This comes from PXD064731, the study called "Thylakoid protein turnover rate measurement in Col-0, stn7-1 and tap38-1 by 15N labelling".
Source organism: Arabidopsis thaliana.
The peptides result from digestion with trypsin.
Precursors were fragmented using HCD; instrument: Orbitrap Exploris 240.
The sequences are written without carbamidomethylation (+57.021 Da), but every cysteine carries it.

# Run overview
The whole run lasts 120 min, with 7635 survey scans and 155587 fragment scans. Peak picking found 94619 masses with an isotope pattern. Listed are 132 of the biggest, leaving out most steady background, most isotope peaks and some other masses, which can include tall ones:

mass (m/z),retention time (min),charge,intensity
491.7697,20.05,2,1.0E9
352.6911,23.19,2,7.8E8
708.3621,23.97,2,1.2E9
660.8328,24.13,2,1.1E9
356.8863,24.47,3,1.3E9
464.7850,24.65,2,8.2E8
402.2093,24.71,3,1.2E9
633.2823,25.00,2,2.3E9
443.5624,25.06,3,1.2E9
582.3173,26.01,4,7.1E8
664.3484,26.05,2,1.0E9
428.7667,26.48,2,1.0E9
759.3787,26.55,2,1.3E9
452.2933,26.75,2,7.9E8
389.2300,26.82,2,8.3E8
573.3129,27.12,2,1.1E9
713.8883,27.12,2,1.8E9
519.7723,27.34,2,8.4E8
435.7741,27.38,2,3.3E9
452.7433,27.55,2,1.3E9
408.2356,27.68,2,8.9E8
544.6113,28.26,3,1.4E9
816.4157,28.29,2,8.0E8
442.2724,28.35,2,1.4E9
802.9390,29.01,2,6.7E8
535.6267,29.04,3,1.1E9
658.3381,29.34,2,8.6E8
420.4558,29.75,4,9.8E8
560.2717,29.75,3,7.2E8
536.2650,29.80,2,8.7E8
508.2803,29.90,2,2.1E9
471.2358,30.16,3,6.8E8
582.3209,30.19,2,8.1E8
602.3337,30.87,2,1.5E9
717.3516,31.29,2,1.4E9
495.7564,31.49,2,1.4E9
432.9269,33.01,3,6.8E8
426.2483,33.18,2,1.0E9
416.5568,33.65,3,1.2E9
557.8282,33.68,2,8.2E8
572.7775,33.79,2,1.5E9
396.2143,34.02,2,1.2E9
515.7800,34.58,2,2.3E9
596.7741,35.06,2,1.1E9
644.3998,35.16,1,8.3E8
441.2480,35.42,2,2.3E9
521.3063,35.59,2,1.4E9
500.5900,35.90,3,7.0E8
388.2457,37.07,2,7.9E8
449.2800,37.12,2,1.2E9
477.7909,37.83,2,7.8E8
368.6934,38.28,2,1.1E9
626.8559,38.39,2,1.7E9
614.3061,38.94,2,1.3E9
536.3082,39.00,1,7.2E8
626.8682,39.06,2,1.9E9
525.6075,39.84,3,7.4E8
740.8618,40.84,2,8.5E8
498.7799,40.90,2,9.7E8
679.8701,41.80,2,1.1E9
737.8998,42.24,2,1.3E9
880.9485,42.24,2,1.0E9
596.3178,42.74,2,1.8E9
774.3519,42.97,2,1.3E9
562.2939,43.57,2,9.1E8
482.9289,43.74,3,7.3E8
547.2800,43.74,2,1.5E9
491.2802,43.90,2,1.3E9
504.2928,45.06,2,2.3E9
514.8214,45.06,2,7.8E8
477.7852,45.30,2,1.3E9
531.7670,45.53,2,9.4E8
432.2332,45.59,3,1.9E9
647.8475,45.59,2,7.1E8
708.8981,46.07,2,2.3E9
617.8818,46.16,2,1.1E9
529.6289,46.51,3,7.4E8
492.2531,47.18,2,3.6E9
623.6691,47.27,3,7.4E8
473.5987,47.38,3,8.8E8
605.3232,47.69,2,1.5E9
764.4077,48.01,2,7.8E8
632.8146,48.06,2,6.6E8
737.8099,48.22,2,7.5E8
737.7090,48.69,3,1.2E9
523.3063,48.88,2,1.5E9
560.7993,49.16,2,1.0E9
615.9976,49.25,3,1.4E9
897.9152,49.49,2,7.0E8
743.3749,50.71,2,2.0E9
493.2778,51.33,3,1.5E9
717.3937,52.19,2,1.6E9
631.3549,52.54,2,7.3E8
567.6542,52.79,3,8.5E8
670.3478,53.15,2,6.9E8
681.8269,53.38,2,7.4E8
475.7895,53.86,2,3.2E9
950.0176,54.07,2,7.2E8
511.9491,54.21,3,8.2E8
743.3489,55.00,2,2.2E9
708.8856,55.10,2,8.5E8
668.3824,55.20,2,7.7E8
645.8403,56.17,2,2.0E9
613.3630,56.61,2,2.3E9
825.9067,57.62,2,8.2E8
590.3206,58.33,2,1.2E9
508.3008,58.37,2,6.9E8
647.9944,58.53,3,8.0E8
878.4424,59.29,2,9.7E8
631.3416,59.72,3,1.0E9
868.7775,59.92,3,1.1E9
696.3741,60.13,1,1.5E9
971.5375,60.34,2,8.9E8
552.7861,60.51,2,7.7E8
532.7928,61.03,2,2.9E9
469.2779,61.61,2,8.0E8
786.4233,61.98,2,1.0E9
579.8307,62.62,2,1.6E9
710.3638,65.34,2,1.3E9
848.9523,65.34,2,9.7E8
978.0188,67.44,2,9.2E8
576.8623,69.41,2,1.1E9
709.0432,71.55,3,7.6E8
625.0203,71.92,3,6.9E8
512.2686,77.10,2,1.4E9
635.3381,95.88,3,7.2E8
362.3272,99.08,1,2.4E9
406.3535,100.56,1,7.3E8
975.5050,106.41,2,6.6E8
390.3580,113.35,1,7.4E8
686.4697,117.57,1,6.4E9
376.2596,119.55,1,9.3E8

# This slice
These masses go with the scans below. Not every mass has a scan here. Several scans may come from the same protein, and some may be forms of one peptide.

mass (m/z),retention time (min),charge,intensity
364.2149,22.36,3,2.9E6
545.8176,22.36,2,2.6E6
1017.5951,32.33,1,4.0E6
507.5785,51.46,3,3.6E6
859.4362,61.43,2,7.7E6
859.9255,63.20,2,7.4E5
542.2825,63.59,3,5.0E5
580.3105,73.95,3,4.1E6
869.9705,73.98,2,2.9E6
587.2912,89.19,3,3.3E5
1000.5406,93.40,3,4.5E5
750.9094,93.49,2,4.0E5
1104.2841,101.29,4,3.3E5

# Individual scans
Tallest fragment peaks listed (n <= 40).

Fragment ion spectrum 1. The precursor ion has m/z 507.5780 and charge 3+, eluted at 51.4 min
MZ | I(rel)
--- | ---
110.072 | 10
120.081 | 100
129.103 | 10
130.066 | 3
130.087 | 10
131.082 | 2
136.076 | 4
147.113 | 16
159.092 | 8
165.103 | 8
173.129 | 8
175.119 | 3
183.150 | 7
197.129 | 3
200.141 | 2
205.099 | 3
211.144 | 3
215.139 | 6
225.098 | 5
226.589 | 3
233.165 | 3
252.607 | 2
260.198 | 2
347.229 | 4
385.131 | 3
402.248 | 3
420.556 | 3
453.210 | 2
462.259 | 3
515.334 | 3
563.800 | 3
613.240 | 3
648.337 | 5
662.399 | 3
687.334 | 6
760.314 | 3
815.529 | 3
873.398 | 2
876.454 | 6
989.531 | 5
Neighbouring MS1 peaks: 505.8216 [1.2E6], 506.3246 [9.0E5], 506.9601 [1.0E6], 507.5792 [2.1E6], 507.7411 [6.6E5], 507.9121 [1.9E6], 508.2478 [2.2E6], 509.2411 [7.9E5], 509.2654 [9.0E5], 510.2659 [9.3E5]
Potential peptides:
- FCSHLDLWDSIK (near certain, 99%)
Source protein: hypothetical protein (At5g20140, A0A654G2X2)
Fragment assignments:
| m/z | ion |
|---|---|
| 147.113 | y1 |
| 260.198 | y2 |
| 347.229 | y3 |
| 462.259 | y4 |
| 648.337 | y5 |
| 876.454 | y7 |
| 989.531 | y8 |
| 563.800 | y9²⁺ |
| 687.334 | y11²⁺ |
| 760.314 | b6 |
| 873.398 | b7 |
| 129.103 | y1-H2O |
| 130.087 | y1-NH3 |
| 225.098 | internal SH |
| 385.131 | internal CSH |
| 453.210 | internal SHLD |
| 110.072 | H immonium |
| 120.081 | F immonium |
| 159.092 | W immonium |

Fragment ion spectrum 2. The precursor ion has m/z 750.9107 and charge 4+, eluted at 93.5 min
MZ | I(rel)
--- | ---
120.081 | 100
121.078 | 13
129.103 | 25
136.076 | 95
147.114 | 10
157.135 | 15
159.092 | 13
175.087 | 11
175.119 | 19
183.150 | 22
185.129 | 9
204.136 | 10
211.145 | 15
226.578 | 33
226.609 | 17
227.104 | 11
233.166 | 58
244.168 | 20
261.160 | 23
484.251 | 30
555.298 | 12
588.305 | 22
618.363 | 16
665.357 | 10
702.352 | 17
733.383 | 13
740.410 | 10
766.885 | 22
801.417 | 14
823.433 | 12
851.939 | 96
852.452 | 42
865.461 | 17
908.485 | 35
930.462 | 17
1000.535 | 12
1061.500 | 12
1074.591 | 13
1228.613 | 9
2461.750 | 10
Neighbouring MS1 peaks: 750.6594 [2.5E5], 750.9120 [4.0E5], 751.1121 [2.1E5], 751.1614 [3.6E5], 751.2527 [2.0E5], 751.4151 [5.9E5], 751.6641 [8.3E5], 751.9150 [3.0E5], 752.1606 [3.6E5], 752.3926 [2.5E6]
Potential peptides:
- FIPLPWKPELVFTGLSIMEVNPETNK via the M+1 peak (very likely, 90%)
Source protein: hypothetical protein (At5g20140, A0A654G2X2)
Fragment assignments:
| m/z | ion |
|---|---|
| 147.114 | y1 |
| 588.305 | y5 |
| 702.352 | y6 |
| 801.417 | y7 |
| 930.462 | y8 |
| 1061.500 | y9 |
| 766.885 | y14²⁺ |
| 261.160 | b2 |
| 129.103 | y1-H2O |
| 233.166 | a2 |
| 120.081 | F immonium |
| 159.092 | W immonium |

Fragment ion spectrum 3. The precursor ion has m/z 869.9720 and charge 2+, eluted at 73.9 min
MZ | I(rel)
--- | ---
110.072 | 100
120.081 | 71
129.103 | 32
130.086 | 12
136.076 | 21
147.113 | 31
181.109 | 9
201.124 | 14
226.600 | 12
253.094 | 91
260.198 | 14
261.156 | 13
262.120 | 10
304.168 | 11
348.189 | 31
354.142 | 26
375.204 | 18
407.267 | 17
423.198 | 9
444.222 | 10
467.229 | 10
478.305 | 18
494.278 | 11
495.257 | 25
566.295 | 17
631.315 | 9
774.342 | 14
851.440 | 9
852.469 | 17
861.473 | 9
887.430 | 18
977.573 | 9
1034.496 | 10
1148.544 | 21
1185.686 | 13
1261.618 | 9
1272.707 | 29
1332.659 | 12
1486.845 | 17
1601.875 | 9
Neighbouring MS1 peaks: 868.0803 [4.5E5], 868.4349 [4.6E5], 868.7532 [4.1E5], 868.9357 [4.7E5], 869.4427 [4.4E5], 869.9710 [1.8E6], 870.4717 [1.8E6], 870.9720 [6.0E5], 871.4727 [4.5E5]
Potential peptides:
- HDTISGYLFNIAFLK (near certain, 99%)
Source protein: hypothetical protein (At5g20140, A0A654G2X2)
Fragment assignments:
| m/z | ion |
|---|---|
| 147.113 | y1 |
| 260.198 | y2 |
| 407.267 | y3 |
| 478.305 | y4 |
| 1185.686 | y10 |
| 1272.707 | y11 |
| 1486.845 | y13 |
| 1601.875 | y14 |
| 253.094 | b2 |
| 354.142 | b3 |
| 467.229 | b4 |
| 774.342 | b7 |
| 887.430 | b8 |
| 444.222 | b8²⁺ |
| 1034.496 | b9 |
| 1148.544 | b10 |
| 1261.618 | b11 |
| 631.315 | b11²⁺ |
| 1332.659 | b12 |
| 129.103 | y1-H2O |
| 130.086 | y1-NH3 |
| 201.124 | internal IS |
| 262.120 | internal FN |
| 375.204 | internal LFN |
| 110.072 | H immonium |
| 120.081 | F immonium |
| 136.076 | Y immonium |

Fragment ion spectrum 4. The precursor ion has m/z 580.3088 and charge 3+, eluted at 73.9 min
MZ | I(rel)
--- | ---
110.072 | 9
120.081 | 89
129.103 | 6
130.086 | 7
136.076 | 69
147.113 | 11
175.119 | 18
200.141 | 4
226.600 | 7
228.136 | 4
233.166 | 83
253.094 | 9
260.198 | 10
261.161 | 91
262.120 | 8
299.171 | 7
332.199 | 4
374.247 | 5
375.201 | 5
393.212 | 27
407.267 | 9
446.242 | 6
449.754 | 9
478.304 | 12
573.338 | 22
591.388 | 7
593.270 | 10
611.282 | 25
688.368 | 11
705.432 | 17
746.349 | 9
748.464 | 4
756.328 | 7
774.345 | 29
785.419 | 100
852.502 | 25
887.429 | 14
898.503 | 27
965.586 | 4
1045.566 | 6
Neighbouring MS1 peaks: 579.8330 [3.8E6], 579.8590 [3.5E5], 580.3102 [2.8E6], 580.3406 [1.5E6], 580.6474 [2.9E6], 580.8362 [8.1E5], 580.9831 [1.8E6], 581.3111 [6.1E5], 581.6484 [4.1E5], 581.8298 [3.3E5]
Same neutral mass as scan 3, at another charge and at about the same time. Shared peaks include that scan's b2, b7, b8, y1, y2, y3 and y4.
Potential peptides:
- HDTISGYLFNIAFLK (near certain, 99%)
Source protein: hypothetical protein (At5g20140, A0A654G2X2)
Fragment assignments:
| m/z | ion |
|---|---|
| 147.113 | y1 |
| 260.198 | y2 |
| 407.267 | y3 |
| 478.304 | y4 |
| 591.388 | y5 |
| 705.432 | y6 |
| 852.502 | y7 |
| 965.586 | y8 |
| 253.094 | b2 |
| 611.282 | b6 |
| 774.345 | b7 |
| 887.429 | b8 |
| 129.103 | y1-H2O |
| 130.086 | y1-NH3 |
| 593.270 | b6-H2O |
| 756.328 | b7-H2O |
| 746.349 | a7 |
| 200.141 | internal NI-CO |
| 228.136 | internal NI |
| 233.166 | internal LF-CO |
| 261.161 | internal LF |
| 262.120 | internal FN |
| 299.171 | internal NIA |
| 332.199 | internal IAF |
| 375.201 | internal LFN |
| 446.242 | internal FNIA |
| 110.072 | H immonium |
| 120.081 | F immonium |
| 136.076 | Y immonium |

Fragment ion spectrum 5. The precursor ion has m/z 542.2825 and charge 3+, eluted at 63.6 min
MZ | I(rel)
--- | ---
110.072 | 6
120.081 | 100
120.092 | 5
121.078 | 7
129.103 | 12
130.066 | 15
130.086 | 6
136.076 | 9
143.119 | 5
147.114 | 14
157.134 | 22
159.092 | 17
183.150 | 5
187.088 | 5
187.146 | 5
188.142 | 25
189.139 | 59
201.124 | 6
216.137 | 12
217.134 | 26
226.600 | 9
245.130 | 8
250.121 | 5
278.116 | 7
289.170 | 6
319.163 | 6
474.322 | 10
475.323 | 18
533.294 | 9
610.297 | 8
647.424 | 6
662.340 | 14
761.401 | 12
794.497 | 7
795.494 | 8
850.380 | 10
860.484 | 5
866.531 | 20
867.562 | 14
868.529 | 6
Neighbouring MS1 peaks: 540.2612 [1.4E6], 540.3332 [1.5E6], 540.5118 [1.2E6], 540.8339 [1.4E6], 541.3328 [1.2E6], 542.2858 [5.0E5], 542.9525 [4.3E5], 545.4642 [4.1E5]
Potential peptides:
- NYEPFIVVETIGDK via the M+1 peak (near certain, 99%)
Source protein: hypothetical protein (At5g20140, A0A654G2X2)
Fragment assignments:
| m/z | ion |
|---|---|
| 147.114 | y1 |
| 319.163 | y3 |
| 533.294 | y5 |
| 662.340 | y6 |
| 761.401 | y7 |
| 860.484 | y8 |
| 278.116 | b2 |
| 129.103 | y1-H2O |
| 130.086 | y1-NH3 |
| 250.121 | a2 |
| 120.081 | F immonium |
| 136.076 | Y immonium |

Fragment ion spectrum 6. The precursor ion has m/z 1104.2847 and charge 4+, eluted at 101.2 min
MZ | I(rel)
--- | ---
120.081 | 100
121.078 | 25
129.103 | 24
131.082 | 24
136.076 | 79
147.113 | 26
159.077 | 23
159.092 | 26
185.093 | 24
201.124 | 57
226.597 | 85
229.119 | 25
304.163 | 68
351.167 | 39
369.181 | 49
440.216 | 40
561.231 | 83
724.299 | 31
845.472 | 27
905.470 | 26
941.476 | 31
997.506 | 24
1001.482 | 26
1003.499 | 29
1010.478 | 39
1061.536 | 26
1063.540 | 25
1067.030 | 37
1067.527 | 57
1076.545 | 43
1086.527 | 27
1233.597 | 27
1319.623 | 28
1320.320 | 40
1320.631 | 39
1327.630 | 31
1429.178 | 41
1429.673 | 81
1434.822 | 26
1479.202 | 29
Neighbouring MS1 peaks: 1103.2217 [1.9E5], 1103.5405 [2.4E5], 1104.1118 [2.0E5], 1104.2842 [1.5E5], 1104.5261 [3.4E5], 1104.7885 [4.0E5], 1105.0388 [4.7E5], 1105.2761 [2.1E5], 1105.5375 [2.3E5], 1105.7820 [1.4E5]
Potential peptides:
- EVASAPSTVNMEELVGFLYEDLPHLFDDQGIDKTAYDER (toss-up, 60%)
Source protein: hypothetical protein (At5g20140, A0A654G2X2), if the peptide is right
Fragment assignments:
| m/z | ion |
|---|---|
| 304.163 | y2 |
| 1010.478 | y17²⁺ |
| 1067.030 | y18²⁺ |
| 1429.178 | y24²⁺ |
| 1319.623 | y34³⁺ |
| 229.119 | b2 |
| 1001.482 | y17-H2O²⁺ |
| 369.181 | b4-H2O |
| 440.216 | b5-H2O |
| 201.124 | a2 |
| 120.081 | F immonium |
| 136.076 | Y immonium |
| 1067.527 | y18²⁺ M+1 |
| 1429.673 | y24²⁺ M+1 |

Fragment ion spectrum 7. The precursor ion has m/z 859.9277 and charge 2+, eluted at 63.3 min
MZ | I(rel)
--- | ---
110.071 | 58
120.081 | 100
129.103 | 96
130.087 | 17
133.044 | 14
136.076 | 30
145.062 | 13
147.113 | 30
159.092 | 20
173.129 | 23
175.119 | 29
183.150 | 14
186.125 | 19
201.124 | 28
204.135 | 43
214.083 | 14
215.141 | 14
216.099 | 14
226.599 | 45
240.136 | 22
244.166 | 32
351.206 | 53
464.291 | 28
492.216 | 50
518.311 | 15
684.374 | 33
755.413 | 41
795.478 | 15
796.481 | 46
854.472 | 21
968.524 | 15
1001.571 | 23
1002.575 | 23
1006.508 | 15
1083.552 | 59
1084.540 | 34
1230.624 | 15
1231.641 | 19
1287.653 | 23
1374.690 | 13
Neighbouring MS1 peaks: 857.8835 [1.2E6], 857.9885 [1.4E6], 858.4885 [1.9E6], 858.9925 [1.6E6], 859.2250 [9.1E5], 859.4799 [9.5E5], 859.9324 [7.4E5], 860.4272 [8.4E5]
Potential peptides:
- LSGSSGFN(deam)NVAGYIFGK (very likely, 95%)
Source protein: hypothetical protein (At5g20140, A0A654G2X2)
Fragment assignments:
| m/z | ion |
|---|---|
| 147.113 | y1 |
| 204.135 | y2 |
| 351.206 | y3 |
| 464.291 | y4 |
| 684.374 | y6 |
| 755.413 | y7 |
| 854.472 | y8 |
| 968.524 | y9 |
| 1083.552 | y10 |
| 1230.624 | y11 |
| 1287.653 | y12 |
| 1374.690 | y13 |
| 201.124 | b2 |
| 129.103 | y1-H2O |
| 130.087 | y1-NH3 |
| 186.125 | y2-H2O |
| 240.136 | b3-H2O |
| 173.129 | a2 |
| 145.062 | internal SG |
| 120.081 | F immonium |
| 136.076 | Y immonium |

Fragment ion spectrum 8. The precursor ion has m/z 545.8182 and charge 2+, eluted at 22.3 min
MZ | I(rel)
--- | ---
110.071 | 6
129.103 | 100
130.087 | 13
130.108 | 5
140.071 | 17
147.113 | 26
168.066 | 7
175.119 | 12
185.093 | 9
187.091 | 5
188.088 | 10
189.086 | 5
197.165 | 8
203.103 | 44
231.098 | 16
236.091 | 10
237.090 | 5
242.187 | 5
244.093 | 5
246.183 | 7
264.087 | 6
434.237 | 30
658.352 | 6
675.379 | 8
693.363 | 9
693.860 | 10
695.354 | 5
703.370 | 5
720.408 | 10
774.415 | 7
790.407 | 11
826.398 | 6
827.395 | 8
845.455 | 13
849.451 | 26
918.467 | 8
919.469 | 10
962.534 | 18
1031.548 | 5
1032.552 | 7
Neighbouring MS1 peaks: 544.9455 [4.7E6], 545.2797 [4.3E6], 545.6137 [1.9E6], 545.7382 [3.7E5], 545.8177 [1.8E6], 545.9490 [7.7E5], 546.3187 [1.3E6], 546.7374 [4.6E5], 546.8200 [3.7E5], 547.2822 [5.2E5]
Potential peptides:
- KLEGGFAAAVK (near certain, 99%)
Source protein: hypothetical protein (At5g20140, A0A654G2X2)
Fragment assignments:
| m/z | ion |
|---|---|
| 147.113 | y1 |
| 246.183 | y2 |
| 720.408 | y8 |
| 849.451 | y9 |
| 962.534 | y10 |
| 242.187 | b2 |
| 774.415 | b8 |
| 845.455 | b9 |
| 129.103 | y1-H2O |
| 130.087 | y1-NH3 |
| 244.093 | internal EGG |

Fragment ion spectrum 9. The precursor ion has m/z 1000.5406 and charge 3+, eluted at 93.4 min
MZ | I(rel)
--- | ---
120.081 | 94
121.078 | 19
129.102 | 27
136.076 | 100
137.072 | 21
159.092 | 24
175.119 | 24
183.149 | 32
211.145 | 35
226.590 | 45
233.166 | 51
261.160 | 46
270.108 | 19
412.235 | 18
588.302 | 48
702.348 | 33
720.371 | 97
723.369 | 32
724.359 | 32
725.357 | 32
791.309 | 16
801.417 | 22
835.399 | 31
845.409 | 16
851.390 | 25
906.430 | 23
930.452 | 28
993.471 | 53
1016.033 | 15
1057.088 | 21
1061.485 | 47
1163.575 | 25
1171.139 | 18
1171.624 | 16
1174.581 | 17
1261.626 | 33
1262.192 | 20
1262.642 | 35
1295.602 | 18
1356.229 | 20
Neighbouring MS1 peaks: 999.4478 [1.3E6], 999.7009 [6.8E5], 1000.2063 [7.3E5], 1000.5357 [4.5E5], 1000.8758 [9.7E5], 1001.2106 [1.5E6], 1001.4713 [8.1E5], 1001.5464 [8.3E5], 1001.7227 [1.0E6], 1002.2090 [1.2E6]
Potential peptides:
- FIPLPWKPELVFTGLSIMEVNPETNK (very likely, 90%)
Source protein: hypothetical protein (At5g20140, A0A654G2X2)
Fragment assignments:
| m/z | ion |
|---|---|
| 588.302 | y5 |
| 702.348 | y6 |
| 801.417 | y7 |
| 930.452 | y8 |
| 1061.485 | y9 |
| 1174.581 | y10 |
| 1261.626 | y11 |
| 261.160 | b2 |
| 129.102 | y1-H2O |
| 233.166 | a2 |
| 412.235 | internal PWK |
| 120.081 | F immonium |
| 159.092 | W immonium |

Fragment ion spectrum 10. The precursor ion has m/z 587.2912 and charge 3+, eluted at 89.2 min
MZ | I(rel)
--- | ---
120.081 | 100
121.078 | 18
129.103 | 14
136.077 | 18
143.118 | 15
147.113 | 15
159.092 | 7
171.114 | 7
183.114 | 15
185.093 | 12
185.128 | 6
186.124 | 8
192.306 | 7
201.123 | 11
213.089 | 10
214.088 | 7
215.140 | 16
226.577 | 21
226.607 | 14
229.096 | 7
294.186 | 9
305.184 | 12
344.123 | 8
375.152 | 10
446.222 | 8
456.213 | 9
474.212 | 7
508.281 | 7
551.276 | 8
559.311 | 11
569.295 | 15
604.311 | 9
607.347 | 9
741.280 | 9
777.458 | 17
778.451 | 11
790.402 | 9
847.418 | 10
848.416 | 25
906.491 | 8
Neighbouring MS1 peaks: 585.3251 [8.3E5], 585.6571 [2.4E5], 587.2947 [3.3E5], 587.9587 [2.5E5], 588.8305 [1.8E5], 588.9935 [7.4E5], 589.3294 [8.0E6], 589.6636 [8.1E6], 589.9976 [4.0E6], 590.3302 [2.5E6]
Potential peptides:
- NNDYFSLEGLVDVFK (near certain, 99%)
Source protein: hypothetical protein (At5g20140, A0A654G2X2)
Fragment assignments:
| m/z | ion |
|---|---|
| 147.113 | y1 |
| 294.186 | y2 |
| 508.281 | y4 |
| 607.347 | y5 |
| 777.458 | y7 |
| 906.491 | y8 |
| 229.096 | b2 |
| 344.123 | b3 |
| 741.280 | b6 |
| 129.103 | y1-H2O |
| 120.081 | F immonium |
| 136.077 | Y immonium |

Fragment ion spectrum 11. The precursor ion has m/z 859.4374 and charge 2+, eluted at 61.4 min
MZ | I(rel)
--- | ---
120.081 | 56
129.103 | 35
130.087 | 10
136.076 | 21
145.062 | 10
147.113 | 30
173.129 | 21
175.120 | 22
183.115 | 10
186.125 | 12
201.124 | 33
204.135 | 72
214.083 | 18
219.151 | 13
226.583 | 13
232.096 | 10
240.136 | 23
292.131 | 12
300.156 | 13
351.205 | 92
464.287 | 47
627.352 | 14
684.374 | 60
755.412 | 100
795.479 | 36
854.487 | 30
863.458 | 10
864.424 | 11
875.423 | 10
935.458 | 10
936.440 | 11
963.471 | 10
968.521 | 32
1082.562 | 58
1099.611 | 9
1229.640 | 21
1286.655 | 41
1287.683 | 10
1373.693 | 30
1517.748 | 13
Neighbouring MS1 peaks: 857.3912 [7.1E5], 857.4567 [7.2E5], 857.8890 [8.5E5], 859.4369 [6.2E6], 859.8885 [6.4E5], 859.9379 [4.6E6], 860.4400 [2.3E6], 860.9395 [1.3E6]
Relative to scan 7, this peptide measures about 0.98 Da lighter. Recurring here: that scan's y1, y2, y3, y4, y6, y7, y8 and y9. Shifted by that mass: scan 7's y10 to 1082.562, y11 to 1229.640, y12 to 1286.655, y13 to 1373.693.
Potential peptides:
- LSGSSGFNNVAGYIFGK (near certain, 99%)
Source protein: hypothetical protein (At5g20140, A0A654G2X2)
Fragment assignments:
| m/z | ion |
|---|---|
| 147.113 | y1 |
| 204.135 | y2 |
| 351.205 | y3 |
| 464.287 | y4 |
| 627.352 | y5 |
| 684.374 | y6 |
| 755.412 | y7 |
| 854.487 | y8 |
| 968.521 | y9 |
| 1082.562 | y10 |
| 1229.640 | y11 |
| 1286.655 | y12 |
| 1373.693 | y13 |
| 1517.748 | y15 |
| 201.124 | b2 |
| 963.471 | b10 |
| 129.103 | y1-H2O |
| 130.087 | y1-NH3 |
| 186.125 | y2-H2O |
| 183.115 | b2-H2O |
| 240.136 | b3-H2O |
| 173.129 | a2 |
| 935.458 | a10 |
| 145.062 | internal SG |
| 214.083 | internal SGS-H2O |
| 232.096 | internal SGS |
| 292.131 | internal SGF |
| 120.081 | F immonium |
| 136.076 | Y immonium |

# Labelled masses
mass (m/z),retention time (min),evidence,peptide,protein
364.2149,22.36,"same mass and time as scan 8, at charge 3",KLEGGFAAAVK,hypothetical protein (A0A654G2X2)
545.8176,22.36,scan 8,KLEGGFAAAVK,hypothetical protein (A0A654G2X2)
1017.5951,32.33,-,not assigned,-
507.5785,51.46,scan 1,FCSHLDLWDSIK,hypothetical protein (A0A654G2X2)
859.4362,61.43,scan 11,LSGSSGFNNVAGYIFGK,hypothetical protein (A0A654G2X2)
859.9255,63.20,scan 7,LSGSSGFN(deam)NVAGYIFGK,hypothetical protein (A0A654G2X2)
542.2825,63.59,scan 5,NYEPFIVVETIGDK via the M+1 peak,hypothetical protein (A0A654G2X2)
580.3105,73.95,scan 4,HDTISGYLFNIAFLK,hypothetical protein (A0A654G2X2)
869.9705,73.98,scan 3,HDTISGYLFNIAFLK,hypothetical protein (A0A654G2X2)
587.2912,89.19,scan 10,NNDYFSLEGLVDVFK,hypothetical protein (A0A654G2X2)
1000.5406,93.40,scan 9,FIPLPWKPELVFTGLSIMEVNPETNK,hypothetical protein (A0A654G2X2)
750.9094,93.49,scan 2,FIPLPWKPELVFTGLSIMEVNPETNK via the M+1 peak,hypothetical protein (A0A654G2X2)
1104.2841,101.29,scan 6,EVASAPSTVNMEELVGFLYEDLPHLFDDQGIDKTAYDER (uncertain),"hypothetical protein (A0A654G2X2), if the peptide is right"

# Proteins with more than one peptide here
- Scans 1, 2, 3, 4, 5, 7, 8, 9, 10 and 11: 7 peptides of hypothetical protein (At5g20140, A0A654G2X2). These scans cover residues 99-113, 143-195, 223-253 and 306-316 of its 378 residues. Scan 6 may belong here too.